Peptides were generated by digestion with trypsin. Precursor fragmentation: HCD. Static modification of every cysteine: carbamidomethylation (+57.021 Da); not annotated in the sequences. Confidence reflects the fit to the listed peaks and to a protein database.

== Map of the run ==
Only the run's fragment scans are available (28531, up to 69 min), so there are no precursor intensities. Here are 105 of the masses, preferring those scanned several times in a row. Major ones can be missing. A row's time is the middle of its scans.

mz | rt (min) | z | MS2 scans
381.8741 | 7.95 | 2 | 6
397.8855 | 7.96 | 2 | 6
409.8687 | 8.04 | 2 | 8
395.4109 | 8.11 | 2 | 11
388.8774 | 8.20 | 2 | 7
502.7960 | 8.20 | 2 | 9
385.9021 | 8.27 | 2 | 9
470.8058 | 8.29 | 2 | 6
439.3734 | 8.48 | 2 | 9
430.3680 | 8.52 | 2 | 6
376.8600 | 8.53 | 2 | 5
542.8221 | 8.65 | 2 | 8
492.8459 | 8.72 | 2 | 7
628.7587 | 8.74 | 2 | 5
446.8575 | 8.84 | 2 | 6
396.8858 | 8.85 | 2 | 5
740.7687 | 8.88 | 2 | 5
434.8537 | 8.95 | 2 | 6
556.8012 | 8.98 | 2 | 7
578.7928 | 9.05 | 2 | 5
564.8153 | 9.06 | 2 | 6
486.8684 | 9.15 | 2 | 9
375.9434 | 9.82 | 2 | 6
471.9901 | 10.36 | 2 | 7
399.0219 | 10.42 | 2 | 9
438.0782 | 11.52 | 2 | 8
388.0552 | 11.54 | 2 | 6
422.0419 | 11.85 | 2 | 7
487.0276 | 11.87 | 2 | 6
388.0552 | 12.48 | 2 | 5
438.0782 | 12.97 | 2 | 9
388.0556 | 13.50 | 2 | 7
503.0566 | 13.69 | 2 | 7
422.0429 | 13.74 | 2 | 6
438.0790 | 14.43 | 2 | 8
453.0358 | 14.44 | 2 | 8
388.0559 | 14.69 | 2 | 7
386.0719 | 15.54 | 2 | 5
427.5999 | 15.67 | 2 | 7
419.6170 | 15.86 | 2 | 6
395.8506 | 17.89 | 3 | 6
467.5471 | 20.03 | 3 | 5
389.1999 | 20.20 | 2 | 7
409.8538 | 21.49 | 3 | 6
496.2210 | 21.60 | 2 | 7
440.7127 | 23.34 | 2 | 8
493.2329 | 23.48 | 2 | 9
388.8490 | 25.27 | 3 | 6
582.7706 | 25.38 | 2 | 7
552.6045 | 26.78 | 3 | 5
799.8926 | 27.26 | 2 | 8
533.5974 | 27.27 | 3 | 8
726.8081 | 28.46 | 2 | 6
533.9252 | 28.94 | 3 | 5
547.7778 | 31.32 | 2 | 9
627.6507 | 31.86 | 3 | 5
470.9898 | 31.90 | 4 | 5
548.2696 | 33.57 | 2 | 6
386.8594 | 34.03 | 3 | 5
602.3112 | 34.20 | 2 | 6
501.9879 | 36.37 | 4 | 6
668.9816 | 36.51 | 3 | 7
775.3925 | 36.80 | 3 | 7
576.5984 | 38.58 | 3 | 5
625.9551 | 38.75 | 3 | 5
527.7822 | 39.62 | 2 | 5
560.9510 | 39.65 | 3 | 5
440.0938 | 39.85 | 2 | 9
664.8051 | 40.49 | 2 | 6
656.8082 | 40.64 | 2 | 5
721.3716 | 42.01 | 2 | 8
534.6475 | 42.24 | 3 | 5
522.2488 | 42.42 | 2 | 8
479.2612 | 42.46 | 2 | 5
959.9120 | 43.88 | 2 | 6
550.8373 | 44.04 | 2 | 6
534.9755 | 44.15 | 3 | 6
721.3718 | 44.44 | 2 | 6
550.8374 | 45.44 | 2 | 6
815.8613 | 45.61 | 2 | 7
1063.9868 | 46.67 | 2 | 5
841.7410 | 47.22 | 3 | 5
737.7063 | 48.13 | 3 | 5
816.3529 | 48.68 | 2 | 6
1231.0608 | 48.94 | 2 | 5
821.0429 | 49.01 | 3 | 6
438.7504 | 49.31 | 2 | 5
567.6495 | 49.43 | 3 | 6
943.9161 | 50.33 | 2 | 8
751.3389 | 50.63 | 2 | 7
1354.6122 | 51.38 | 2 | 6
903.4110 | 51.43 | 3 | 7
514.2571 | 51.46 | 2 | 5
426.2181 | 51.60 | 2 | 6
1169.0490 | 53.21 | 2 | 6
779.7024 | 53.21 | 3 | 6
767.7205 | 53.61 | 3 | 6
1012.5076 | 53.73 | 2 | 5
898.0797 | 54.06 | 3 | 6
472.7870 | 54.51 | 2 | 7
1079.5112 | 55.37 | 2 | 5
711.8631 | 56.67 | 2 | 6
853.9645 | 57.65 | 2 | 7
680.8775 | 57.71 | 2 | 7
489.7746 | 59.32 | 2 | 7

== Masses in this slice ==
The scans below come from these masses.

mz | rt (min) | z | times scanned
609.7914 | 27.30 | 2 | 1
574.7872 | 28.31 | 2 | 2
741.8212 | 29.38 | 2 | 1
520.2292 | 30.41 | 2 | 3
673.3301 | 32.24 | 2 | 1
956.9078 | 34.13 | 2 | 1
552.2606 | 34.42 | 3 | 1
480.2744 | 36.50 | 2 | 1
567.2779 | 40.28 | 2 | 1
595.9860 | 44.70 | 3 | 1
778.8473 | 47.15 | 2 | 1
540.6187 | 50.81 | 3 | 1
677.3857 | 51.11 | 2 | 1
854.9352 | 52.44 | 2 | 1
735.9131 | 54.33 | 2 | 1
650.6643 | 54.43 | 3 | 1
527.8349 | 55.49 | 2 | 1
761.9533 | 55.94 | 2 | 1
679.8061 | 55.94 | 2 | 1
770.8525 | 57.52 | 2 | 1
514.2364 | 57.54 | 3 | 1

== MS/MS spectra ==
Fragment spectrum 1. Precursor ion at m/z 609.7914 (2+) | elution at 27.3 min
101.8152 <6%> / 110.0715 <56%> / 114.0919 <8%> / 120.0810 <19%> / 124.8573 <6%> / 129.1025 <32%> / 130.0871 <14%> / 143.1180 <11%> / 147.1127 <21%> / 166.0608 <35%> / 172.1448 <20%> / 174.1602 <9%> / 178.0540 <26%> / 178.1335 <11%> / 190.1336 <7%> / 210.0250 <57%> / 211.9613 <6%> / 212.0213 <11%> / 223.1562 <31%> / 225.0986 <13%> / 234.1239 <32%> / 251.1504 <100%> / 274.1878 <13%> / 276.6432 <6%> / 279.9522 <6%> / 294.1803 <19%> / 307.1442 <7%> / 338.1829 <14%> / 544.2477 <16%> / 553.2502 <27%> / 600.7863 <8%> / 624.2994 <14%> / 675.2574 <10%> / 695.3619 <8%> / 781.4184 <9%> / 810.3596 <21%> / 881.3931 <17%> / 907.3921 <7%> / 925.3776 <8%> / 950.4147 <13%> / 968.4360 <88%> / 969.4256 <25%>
Peptide: LHSAGESNEFK
Probability: 0.99
Competing matches: none
Ions assigned: 251.1504 b2, 968.4360 y9, 110.0715 imm. H, 129.1025 y1-H2O, 223.1562 a2, 553.2502 y10²⁺, 147.1127 y1, 810.3596 y7, 294.1803 y2, 120.0810 imm. F, 881.3931 y8, 544.2477 y10-H2O²⁺, 624.2994 y5, 130.0871 y1-NH3, 338.1829 b3, 950.4147 y9-H2O, 225.0986 int. HS, 600.7863 prec-H2O²⁺, 907.3921 b9-H2O

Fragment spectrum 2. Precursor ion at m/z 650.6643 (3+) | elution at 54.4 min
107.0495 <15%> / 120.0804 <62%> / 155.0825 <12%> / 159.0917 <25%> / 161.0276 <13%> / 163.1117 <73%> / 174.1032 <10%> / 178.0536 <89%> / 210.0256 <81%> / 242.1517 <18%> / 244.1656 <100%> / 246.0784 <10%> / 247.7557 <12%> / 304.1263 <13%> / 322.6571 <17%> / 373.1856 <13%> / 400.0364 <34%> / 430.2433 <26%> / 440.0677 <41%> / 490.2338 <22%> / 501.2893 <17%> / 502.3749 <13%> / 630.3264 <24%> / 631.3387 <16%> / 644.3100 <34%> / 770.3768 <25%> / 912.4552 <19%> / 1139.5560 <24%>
Peptide: IQTM(ox)PGFASTLREAWPK via the M+1 peak
Probability: 0.50
Competing matches: IQ(deam)TM(ox)PGFASTLREAWPK - 0.10
Ions assigned for the first candidate: 244.1656 y2, 120.0804 imm. F, 644.3100 b6, 430.2433 y3, 159.0917 imm. W, 630.3264 y5, 490.2338 b4, 242.1517 b2, 501.2893 y4, 373.1856 int. PGFA

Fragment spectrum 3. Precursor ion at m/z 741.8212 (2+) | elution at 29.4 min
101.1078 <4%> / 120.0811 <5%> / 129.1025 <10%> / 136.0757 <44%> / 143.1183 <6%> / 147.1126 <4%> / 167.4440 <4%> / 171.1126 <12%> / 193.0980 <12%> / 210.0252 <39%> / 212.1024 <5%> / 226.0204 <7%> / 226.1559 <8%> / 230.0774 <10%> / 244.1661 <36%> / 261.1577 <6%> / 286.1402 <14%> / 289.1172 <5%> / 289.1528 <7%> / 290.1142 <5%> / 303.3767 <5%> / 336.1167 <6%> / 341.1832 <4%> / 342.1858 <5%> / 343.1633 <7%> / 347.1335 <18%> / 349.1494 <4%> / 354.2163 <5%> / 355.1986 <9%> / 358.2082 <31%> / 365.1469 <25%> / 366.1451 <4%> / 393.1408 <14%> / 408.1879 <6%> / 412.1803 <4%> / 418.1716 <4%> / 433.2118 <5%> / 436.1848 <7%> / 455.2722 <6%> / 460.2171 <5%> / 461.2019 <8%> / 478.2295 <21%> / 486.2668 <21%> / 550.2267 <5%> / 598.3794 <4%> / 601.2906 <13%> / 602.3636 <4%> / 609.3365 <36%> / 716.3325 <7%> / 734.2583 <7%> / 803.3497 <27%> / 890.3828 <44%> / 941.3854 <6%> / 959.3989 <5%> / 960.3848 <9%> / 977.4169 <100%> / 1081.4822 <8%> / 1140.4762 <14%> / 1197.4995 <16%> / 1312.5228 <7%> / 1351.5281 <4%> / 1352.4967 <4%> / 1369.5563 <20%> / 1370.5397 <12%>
Peptide: IGDGYSSSDDNQPK
Probability: 0.99
Competing matches: none
Ions assigned: 977.4169 y9, 890.3828 y8, 136.0757 imm. Y, 244.1661 y2, 803.3497 y7, 486.2668 y4, 1369.5563 y13, 1197.4995 y11, 286.1402 b3, 1140.4762 y10, 393.1408 int. GDGY, 601.2906 y5, 171.1126 b2, 230.0774 int. DN, 129.1025 y1-H2O, 960.3848 y9-NH3, 355.1986 y3-NH3, 226.1559 y2-H2O, 343.1633 b4, 1312.5228 y12, 716.3325 y6, 143.1183 a2, 336.1167 int. DGY, 959.3989 y9-H2O, 147.1126 y1, 1351.5281 y13-H2O, 101.1078 imm. K

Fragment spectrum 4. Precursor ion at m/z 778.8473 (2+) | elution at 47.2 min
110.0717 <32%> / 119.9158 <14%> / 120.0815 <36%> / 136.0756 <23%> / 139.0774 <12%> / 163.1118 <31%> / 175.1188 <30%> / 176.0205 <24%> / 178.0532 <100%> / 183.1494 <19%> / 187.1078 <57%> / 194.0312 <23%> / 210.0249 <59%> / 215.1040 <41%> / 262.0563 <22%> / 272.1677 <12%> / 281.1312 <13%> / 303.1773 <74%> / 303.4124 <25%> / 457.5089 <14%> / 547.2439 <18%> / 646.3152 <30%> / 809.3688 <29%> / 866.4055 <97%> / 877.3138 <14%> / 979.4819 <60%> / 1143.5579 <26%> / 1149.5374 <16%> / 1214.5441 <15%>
Peptide: DVESM(ox)LGYVEDQR
Probability: 0.99
Competing matches: none
Ions assigned: 866.4055 y7, 303.1773 y2, 979.4819 y8, 187.1078 a2, 215.1040 b2, 175.1188 y1, 646.3152 y5, 809.3688 y6, 136.0756 imm. Y, 547.2439 y4

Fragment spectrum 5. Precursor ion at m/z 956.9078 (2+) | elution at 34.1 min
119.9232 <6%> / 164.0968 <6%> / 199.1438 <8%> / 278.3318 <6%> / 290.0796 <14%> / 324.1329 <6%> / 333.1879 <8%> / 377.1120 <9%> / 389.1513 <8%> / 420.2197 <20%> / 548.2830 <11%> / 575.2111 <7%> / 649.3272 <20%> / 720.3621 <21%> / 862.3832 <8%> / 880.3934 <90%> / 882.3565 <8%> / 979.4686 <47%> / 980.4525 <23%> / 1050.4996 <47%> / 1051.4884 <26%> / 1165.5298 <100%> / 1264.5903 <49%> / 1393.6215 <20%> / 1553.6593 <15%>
Peptide: GASGSCEVDAVCATQSGTR
Probability: 0.99
Competing matches: none
Ions assigned: 1165.5298 y11, 880.3934 y8, 1264.5903 y12, 1050.4996 y10, 979.4686 y9, 720.3621 y7, 1393.6215 y13, 420.2197 y4, 649.3272 y6, 1553.6593 y14, 290.0796 int. CE, 548.2830 y5, 377.1120 int. SCE, 333.1879 y3, 389.1513 int. CEV, 862.3832 y8-H2O

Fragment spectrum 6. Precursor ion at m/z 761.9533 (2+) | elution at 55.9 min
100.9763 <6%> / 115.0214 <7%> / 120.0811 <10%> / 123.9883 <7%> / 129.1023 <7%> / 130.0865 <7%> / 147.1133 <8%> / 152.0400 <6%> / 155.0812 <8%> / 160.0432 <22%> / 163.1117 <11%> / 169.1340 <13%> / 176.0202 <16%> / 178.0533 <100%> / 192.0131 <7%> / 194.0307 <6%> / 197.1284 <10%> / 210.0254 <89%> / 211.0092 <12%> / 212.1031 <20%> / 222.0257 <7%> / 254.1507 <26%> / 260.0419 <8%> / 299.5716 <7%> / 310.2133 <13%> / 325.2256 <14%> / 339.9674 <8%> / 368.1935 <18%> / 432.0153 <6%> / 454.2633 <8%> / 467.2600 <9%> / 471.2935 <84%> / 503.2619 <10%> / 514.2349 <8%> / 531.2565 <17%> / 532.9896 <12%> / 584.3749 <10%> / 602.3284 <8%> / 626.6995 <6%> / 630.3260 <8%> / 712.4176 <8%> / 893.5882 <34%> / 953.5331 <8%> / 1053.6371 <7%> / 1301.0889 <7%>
Peptide: VPGVNYPVLIPNLK
Probability: 0.99
Competing matches: none
Ions assigned: 471.2935 y4, 893.5882 y8, 254.1507 b3, 368.1935 int. PGVN, 531.2565 int. PGVNY, 310.2133 int. PVL, 169.1340 a2, 197.1284 b2, 584.3749 y5, 467.2600 b5, 630.3260 b6, 712.4176 y13²⁺, 147.1133 y1, 454.2633 y4-NH3, 602.3284 a6, 130.0865 y1-NH3, 129.1023 y1-H2O

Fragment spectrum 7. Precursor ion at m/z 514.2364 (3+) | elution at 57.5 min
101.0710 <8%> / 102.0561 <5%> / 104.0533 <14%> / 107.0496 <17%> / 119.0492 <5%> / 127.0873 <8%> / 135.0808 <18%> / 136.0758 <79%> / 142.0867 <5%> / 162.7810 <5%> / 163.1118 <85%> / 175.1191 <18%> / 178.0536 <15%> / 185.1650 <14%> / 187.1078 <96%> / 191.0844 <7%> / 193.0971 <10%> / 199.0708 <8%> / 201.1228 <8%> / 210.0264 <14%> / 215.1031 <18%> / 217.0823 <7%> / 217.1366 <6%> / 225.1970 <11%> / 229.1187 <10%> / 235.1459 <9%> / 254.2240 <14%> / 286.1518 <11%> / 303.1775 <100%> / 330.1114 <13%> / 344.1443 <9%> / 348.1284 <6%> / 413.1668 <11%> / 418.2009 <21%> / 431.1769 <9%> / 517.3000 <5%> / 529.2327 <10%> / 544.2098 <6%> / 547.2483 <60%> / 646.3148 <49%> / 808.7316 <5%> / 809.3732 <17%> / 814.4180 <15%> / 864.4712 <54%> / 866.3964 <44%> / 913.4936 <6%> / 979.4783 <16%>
Relative to scan 4, the neutral mass is about 15.99 Da lighter. The peaks in common include scan 4's b2, y1, y2, y4, y5, y6, y7 and y8.
Peptide: DVESMLGYVEDQR
Probability: 0.99
Competing matches: none
Ions assigned: 303.1775 y2, 187.1078 a2, 136.0758 imm. Y, 547.2483 y4, 646.3148 y5, 866.3964 y7, 418.2009 y3, 215.1031 b2, 175.1191 y1, 809.3732 y6, 979.4783 y8, 104.0533 imm. M, 413.1668 b4-H2O, 286.1518 y2-NH3, 529.2327 y4-H2O, 229.1187 int. VE, 344.1443 b3, 431.1769 b4, 101.0710 imm. Q, 199.0708 int. ES-H2O, 201.1228 int. VE-CO, 217.0823 int. ES, 544.2098 b5-H2O, 102.0561 imm. E

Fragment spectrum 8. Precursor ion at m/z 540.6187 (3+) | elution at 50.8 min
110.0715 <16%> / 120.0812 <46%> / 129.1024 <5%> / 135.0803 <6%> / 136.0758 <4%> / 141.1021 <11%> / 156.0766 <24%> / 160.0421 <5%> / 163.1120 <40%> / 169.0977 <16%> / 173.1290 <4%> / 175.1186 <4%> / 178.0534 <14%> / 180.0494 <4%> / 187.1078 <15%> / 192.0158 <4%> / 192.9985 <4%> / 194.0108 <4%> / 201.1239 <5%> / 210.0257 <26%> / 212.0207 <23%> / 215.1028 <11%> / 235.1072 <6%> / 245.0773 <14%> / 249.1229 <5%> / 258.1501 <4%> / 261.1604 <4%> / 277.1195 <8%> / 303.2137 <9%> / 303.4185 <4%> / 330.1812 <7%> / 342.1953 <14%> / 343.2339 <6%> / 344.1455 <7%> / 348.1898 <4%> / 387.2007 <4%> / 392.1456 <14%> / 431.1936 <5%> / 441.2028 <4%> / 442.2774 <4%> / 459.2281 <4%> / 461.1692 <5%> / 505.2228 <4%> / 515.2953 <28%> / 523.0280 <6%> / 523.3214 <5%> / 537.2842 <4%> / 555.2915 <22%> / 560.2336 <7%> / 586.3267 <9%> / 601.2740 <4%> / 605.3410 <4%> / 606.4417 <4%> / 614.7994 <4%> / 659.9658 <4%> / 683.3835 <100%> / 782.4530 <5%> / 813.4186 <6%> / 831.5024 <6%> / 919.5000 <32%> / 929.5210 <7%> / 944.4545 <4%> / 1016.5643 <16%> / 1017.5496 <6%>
Peptide: VDEFLSFVPAPDRK
Probability: 0.99
Competing matches: none
Ions assigned: 683.3835 y6, 120.0812 imm. F, 515.2953 y4, 187.1078 a2, 392.1456 int. DEF, 342.1953 y6²⁺, 215.1028 b2, 586.3267 y5, 303.2137 y2, 330.1812 int. FLS-H2O, 929.5210 y8, 344.1455 b3, 129.1024 y1-H2O, 782.4530 y7, 258.1501 y4²⁺, 348.1898 int. FLS

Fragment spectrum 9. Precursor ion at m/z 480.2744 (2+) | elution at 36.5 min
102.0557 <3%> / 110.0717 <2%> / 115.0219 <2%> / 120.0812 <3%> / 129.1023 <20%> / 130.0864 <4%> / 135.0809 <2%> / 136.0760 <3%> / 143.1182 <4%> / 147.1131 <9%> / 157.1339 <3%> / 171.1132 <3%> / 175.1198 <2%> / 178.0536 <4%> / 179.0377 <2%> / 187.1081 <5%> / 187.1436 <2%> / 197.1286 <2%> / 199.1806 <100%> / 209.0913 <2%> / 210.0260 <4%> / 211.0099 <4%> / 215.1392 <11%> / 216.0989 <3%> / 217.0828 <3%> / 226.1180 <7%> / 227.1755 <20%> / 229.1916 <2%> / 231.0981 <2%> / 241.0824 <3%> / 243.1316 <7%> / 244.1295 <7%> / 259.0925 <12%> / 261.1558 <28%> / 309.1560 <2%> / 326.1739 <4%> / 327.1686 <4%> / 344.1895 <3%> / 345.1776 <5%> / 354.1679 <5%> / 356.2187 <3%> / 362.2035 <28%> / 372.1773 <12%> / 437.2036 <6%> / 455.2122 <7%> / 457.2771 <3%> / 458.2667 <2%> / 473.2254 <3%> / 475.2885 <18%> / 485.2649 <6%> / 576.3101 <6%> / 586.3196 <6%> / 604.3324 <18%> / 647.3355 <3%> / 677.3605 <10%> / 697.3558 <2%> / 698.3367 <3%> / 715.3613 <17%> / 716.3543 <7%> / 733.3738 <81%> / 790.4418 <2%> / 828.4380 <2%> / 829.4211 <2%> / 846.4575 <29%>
Peptide: IIEELTNK
Probability: 0.99
Competing matches: none
Ions assigned: 199.1806 a2, 733.3738 y6, 846.4575 y7, 261.1558 y2, 362.2035 y3, 129.1023 y1-H2O, 227.1755 b2, 475.2885 y4, 604.3324 y5, 715.3613 y6-H2O, 372.1773 int. IEE, 259.0925 int. EE, 215.1392 int. LT, 147.1131 y1, 716.3543 y6-NH3, 244.1295 y2-NH3, 485.2649 b4, 586.3196 y5-H2O, 354.1679 int. IEE-H2O, 345.1776 y3-NH3, 130.0864 y1-NH3, 473.2254 int. EELT, 216.0989 int. TN, 344.1895 y3-H2O, 356.2187 b3, 241.0824 int. EE-H2O, 102.0557 imm. E, 457.2771 y4-H2O, 187.1436 int. LT-CO, 231.0981 int. EE-CO, 197.1286 int. LT-H2O, 458.2667 y4-NH3

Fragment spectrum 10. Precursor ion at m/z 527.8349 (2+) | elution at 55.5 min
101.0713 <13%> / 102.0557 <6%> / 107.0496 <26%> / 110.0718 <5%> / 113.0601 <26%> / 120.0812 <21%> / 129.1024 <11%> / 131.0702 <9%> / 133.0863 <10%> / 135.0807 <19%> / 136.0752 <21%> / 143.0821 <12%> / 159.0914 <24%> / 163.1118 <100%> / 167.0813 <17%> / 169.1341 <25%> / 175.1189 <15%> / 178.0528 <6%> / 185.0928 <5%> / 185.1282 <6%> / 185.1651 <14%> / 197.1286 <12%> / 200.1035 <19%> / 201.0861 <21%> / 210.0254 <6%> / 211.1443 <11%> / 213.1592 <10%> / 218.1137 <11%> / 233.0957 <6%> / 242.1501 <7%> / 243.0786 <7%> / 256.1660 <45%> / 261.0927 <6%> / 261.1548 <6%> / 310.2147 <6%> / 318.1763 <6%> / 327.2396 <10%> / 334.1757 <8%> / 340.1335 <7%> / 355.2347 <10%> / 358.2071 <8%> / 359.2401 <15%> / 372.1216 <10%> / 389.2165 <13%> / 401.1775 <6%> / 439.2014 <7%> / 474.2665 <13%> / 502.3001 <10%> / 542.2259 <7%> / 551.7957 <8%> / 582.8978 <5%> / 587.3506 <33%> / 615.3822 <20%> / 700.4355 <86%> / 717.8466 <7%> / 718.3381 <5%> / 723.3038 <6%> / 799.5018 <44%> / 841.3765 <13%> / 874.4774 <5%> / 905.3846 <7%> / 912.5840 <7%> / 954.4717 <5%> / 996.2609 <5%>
Peptide: AALVILDAIR
Probability: 0.99
Competing matches: none
Ions assigned: 700.4355 y6, 256.1660 b3, 799.5018 y7, 587.3506 y5, 359.2401 y3, 175.1189 y1, 474.2665 y4, 143.0821 b2, 355.2347 b4, 327.2396 a4, 912.5840 y8

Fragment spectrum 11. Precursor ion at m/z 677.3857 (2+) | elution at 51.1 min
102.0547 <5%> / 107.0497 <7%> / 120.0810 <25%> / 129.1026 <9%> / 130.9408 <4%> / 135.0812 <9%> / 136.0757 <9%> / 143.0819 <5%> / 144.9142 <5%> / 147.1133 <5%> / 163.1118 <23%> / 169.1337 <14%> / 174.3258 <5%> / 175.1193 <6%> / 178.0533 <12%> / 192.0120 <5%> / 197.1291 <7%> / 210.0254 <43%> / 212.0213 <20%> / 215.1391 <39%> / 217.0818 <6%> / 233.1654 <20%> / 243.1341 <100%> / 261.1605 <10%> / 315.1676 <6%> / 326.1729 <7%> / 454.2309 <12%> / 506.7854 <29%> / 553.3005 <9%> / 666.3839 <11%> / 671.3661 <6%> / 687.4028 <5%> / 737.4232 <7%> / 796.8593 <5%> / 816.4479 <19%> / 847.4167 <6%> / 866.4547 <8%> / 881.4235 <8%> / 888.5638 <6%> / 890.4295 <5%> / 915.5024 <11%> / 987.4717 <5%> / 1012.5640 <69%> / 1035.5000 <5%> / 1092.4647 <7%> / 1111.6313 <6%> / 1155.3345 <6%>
Peptide: IEVPVEQVLAEK
Probability: 0.99
Competing matches: none
Ions assigned: 243.1341 b2, 1012.5640 y9, 215.1391 a2, 506.7854 y9²⁺, 816.4479 y7, 169.1337 int. VP-CO, 454.2309 int. PVEQ, 666.3839 int. PVEQVL, 915.5024 y8, 129.1026 y1-H2O, 553.3005 int. PVEQV, 197.1291 int. VP, 326.1729 int. EVP, 1111.6313 y10, 147.1133 y1, 102.0547 imm. E, 687.4028 y6

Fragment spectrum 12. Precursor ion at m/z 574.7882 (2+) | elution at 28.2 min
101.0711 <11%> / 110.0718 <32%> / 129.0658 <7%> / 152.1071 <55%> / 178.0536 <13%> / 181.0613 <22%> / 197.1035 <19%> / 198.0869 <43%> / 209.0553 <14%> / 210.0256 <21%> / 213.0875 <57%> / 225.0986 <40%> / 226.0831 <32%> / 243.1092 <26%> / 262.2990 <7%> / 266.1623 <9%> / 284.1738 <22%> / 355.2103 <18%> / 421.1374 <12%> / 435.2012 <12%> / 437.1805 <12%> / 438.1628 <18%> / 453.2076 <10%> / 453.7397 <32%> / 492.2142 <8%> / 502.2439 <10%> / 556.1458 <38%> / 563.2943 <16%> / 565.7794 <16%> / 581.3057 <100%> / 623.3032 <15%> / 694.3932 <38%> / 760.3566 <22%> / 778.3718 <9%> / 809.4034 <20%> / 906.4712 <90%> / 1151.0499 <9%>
Peptide: QNPDLPEAHK
Probability: 0.99
Competing matches: none
Ions assigned: 581.3057 y5, 906.4712 y8, 213.0875 int. PD, 225.0986 b2-H2O, 694.3932 y6, 453.7397 y8²⁺, 226.0831 b2-NH3, 110.0718 imm. H, 243.1092 b2, 284.1738 y2, 438.1628 b4-NH3, 355.2103 y3, 563.2943 y5-H2O, 565.7794 prec-H2O²⁺, 623.3032 int. PDLPEA, 437.1805 b4-H2O, 435.2012 int. PEAH, 101.0711 a1, 502.2439 y9-NH3²⁺, 266.1623 y2-H2O

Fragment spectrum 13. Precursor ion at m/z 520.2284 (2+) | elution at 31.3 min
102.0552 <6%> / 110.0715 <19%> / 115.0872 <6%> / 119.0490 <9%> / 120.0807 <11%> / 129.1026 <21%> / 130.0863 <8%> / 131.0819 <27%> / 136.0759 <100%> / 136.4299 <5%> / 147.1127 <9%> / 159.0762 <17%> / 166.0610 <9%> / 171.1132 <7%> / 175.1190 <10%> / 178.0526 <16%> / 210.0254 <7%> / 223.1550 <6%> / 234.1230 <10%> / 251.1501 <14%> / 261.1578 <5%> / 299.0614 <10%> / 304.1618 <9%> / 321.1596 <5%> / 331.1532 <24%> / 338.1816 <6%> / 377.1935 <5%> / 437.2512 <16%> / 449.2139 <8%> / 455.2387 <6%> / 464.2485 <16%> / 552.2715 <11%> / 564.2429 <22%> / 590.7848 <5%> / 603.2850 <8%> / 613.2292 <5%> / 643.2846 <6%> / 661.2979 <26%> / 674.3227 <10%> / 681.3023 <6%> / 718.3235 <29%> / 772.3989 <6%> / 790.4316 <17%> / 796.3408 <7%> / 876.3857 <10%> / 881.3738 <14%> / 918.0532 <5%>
Peptide: SAYGPN(deam)GMNK
Probability: 0.98
Competing matches: none
Ions assigned: 136.0759 imm. Y, 718.3235 y7, 131.0819 a2, 661.2979 y6, 331.1532 y6²⁺, 564.2429 y5, 129.1026 y1-H2O, 159.0762 b2, 881.3738 y8, 147.1127 y1, 130.0863 y1-NH3, 449.2139 y4, 261.1578 y2

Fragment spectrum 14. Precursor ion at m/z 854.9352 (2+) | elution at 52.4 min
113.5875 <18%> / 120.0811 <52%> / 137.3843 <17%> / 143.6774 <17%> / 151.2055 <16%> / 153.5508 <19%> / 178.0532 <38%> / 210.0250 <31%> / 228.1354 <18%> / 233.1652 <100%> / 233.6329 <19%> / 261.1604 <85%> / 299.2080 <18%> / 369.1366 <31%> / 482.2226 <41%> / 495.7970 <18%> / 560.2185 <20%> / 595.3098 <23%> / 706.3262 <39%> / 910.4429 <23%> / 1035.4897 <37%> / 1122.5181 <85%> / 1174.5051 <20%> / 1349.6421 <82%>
Peptide: IFVGGLSSEISDDEIK
Probability: 0.90
Competing matches: none
Ions assigned: 233.1652 a2, 1122.5181 y10, 261.1604 b2, 1349.6421 y13, 120.0811 imm. F, 706.3262 y6, 1035.4897 y9, 228.1354 int. GGL

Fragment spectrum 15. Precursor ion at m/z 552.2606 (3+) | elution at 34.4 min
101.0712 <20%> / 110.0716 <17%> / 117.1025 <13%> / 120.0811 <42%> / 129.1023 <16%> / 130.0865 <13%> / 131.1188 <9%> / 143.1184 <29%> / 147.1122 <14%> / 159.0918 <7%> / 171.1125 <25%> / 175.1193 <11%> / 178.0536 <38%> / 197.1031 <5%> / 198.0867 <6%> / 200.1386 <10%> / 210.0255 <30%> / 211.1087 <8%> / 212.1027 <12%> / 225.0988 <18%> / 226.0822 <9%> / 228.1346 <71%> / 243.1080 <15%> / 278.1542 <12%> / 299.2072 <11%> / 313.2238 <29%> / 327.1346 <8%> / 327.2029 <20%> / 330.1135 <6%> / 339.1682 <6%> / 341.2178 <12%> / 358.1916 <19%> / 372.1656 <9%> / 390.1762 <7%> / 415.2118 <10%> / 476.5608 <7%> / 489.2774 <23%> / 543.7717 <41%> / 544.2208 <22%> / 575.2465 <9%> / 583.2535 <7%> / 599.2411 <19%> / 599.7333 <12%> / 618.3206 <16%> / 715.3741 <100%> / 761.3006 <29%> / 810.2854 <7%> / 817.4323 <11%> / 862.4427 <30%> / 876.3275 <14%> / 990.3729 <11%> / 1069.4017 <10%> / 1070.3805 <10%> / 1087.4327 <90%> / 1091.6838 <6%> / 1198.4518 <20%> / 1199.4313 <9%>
Peptide: LGGIVQPNDGECHMK
Probability: 0.99
Competing matches: none
Ions assigned: 1087.4327 y9, 228.1346 b3, 313.2238 a4, 143.1184 a2, 761.3006 y6, 171.1125 b2, 544.2208 y9²⁺, 1198.4518 y10-NH3, 101.0712 imm. Q, 327.2029 int. GGIV, 599.2411 y10-H2O²⁺, 110.0716 imm. H, 129.1023 y1-H2O, 876.3275 y7, 147.1122 y1, 130.0865 y1-NH3, 599.7333 y10-NH3²⁺, 278.1542 y2, 341.2178 b4, 212.1027 int. PN, 990.3729 y8, 415.2118 y3, 200.1386 a3, 1069.4017 y9-H2O, 575.2465 y4
Probable co-eluting peptide: QNFPETNVR/2 at m/z 552.77, with 175.1193 y1, 243.1080 b2, 390.1762 b3, 489.2774 y4, 618.3206 y5, 715.3741 y6, 862.4427 y7

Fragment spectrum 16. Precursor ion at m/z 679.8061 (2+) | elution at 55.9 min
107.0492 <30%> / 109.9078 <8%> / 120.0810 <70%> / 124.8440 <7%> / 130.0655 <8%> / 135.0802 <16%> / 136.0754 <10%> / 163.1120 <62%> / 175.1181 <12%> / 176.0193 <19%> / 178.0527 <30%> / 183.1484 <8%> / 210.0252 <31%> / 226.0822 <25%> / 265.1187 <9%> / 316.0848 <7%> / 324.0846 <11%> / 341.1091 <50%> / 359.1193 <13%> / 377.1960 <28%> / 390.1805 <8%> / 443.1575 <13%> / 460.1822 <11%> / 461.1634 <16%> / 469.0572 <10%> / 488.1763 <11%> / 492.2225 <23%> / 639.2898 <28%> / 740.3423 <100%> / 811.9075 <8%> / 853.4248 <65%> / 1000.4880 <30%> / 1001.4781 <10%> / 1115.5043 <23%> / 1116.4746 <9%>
Peptide: ENDFLTFDAMR
Probability: 0.99
Competing matches: none
Ions assigned: 740.3423 y6, 120.0810 imm. F, 853.4248 y7, 341.1091 b3-H2O, 1000.4880 y8, 377.1960 y3, 639.2898 y5, 226.0822 b2-H2O, 1115.5043 y9, 492.2225 y4, 359.1193 b3, 175.1181 y1, 488.1763 b4-H2O

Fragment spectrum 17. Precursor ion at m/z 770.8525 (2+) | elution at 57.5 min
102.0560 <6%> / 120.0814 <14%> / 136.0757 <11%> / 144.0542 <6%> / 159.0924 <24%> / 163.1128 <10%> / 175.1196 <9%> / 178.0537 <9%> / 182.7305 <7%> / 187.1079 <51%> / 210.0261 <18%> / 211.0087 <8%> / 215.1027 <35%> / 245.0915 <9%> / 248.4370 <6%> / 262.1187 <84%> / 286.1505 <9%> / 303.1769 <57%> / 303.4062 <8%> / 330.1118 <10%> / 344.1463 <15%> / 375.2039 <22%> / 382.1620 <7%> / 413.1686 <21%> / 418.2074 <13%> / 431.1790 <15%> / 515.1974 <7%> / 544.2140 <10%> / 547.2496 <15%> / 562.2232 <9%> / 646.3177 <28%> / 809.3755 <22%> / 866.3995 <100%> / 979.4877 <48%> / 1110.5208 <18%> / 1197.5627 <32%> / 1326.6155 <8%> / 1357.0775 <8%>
The same neutral mass as scan 7, at another charge and at about the same time. Recurring here: scan 7's y1, y2, y3, y4, y5, y6, y7 and y8.
Peptide: DVESMLGYVEDQR
Probability: 0.99
Competing matches: none
Ions assigned: 866.3995 y7, 303.1769 y2, 187.1079 a2, 979.4877 y8, 215.1027 b2, 1197.5627 y10, 646.3177 y5, 809.3755 y6, 413.1686 b4-H2O, 1110.5208 y9, 344.1463 b3, 431.1790 b4, 547.2496 y4, 418.2074 y3, 136.0757 imm. Y, 544.2140 b5-H2O, 562.2232 b5, 175.1196 y1, 286.1505 y2-NH3, 1326.6155 y11, 102.0560 imm. E

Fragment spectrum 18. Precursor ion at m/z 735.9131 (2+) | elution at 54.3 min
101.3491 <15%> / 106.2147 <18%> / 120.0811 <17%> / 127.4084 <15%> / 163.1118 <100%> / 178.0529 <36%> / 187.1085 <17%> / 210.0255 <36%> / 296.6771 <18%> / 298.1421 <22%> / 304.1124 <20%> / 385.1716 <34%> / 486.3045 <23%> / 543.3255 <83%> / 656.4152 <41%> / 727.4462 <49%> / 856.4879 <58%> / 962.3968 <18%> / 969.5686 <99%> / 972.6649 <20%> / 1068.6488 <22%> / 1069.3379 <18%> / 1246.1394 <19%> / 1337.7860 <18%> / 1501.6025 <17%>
Peptide: VSESVLEALGPITR
Probability: 0.99
Competing matches: none
Ions assigned: 969.5686 y9, 543.3255 y5, 856.4879 y8, 727.4462 y7, 656.4152 y6, 385.1716 b4-H2O, 486.3045 y4, 1068.6488 y10, 298.1421 b3-H2O, 304.1124 int. SES, 187.1085 b2

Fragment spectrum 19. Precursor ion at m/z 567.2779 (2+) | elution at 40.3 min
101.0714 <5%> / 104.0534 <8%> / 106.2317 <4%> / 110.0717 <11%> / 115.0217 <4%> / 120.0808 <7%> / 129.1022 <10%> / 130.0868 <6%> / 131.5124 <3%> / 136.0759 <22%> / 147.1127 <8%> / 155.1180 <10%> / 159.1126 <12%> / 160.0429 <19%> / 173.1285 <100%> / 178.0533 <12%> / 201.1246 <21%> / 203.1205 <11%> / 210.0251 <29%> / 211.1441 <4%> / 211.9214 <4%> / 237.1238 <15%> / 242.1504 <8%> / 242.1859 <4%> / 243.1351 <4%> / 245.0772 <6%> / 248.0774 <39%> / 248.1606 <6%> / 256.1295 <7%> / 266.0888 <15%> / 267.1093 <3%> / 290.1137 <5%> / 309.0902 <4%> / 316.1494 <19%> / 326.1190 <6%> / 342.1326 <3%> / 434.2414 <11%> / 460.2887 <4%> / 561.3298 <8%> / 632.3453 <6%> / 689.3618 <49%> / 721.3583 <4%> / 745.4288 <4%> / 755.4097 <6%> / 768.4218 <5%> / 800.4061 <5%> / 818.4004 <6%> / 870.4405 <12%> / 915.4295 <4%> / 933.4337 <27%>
Peptide: SLDEPSAWTK
Probability: 0.99
Competing matches: none
Ions assigned: 173.1285 a2, 689.3618 y6, 933.4337 y8, 201.1246 b2, 316.1494 b3, 434.2414 y3, 129.1022 y1-H2O, 147.1127 y1, 256.1295 int. PSA, 818.4004 y7, 245.0772 int. DE, 248.1606 y2, 130.0868 y1-NH3, 800.4061 y7-H2O, 915.4295 y8-H2O, 342.1326 int. DEP

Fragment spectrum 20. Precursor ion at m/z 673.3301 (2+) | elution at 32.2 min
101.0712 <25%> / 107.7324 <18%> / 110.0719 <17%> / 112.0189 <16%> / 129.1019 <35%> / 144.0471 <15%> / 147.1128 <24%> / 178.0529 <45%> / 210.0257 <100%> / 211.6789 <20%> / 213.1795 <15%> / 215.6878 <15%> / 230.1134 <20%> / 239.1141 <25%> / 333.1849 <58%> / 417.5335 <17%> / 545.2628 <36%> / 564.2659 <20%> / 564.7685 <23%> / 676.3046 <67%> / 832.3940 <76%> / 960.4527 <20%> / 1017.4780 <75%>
Peptide: VTQGQGVMPDGTR
Probability: 0.99
Competing matches: none
Ions assigned: 832.3940 y8, 1017.4780 y10, 676.3046 y6, 333.1849 y3, 545.2628 y5, 101.0712 imm. Q, 564.7685 y11-H2O²⁺ M+1, 230.1134 int. TQ, 960.4527 y9, 564.2659 y11-H2O²⁺

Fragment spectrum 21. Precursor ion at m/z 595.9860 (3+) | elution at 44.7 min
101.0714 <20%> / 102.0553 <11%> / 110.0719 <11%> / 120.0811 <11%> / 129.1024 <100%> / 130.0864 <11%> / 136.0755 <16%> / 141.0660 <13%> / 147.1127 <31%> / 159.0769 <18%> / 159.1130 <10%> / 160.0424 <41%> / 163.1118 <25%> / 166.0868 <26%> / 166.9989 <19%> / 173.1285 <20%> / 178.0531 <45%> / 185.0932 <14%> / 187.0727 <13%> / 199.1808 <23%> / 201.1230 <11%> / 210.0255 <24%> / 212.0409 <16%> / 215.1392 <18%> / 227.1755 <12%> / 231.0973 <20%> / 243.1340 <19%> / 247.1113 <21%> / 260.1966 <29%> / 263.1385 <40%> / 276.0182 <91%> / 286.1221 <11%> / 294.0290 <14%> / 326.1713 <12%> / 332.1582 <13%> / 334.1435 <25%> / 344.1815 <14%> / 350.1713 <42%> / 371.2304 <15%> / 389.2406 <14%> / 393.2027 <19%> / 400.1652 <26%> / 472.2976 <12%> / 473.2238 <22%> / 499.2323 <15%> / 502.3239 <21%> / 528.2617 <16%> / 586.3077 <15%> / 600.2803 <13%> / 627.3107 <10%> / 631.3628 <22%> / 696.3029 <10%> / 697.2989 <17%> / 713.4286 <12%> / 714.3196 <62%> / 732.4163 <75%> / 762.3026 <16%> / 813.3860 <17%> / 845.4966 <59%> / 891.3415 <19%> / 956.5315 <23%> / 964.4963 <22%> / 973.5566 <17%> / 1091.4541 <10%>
Peptide: GEKPGMNVQLTEIEIK
Probability: 0.99
Competing matches: none
Ions assigned: 129.1024 y1-H2O, 732.4163 y6, 714.3196 b7, 845.4966 y7, 147.1127 y1, 260.1966 y2, 400.1652 int. PGMN, 956.5315 y8-NH3, 631.3628 y5, 473.2238 int. TEIE, 502.3239 y4, 101.0714 imm. Q, 159.0769 a2, 813.3860 b8, 973.5566 y8, 697.2989 b7-NH3, 499.2323 int. PGMNV, 371.2304 y3-H2O, 344.1815 int. LTE, 389.2406 y3, 187.0727 b2, 600.2803 b6, 326.1713 int. LTE-H2O, 130.0864 y1-NH3, 102.0553 imm. E, 286.1221 int. PGM, 696.3029 b7-H2O

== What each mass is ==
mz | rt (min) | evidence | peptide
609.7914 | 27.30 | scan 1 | LHSAGESNEFK
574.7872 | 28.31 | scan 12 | QNPDLPEAHK
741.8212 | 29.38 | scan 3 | IGDGYSSSDDNQPK
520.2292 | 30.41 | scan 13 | SAYGPN(deam)GMNK
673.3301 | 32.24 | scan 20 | VTQGQGVMPDGTR
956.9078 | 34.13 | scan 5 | GASGSCEVDAVCATQSGTR
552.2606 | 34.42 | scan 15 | LGGIVQPNDGECHMK
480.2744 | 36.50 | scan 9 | IIEELTNK
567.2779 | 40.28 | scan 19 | SLDEPSAWTK
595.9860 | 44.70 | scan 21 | GEKPGMNVQLTEIEIK
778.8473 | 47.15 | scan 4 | DVESM(ox)LGYVEDQR
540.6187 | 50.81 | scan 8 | VDEFLSFVPAPDRK
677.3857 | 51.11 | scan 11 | IEVPVEQVLAEK
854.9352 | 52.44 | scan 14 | IFVGGLSSEISDDEIK
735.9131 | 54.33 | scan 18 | VSESVLEALGPITR
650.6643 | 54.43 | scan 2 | IQTM(ox)PGFASTLREAWPK via the M+1 peak (uncertain)
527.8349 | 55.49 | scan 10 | AALVILDAIR
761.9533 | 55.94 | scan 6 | VPGVNYPVLIPNLK
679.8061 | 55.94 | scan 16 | ENDFLTFDAMR
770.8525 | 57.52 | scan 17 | DVESMLGYVEDQR
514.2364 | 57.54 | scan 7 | DVESMLGYVEDQR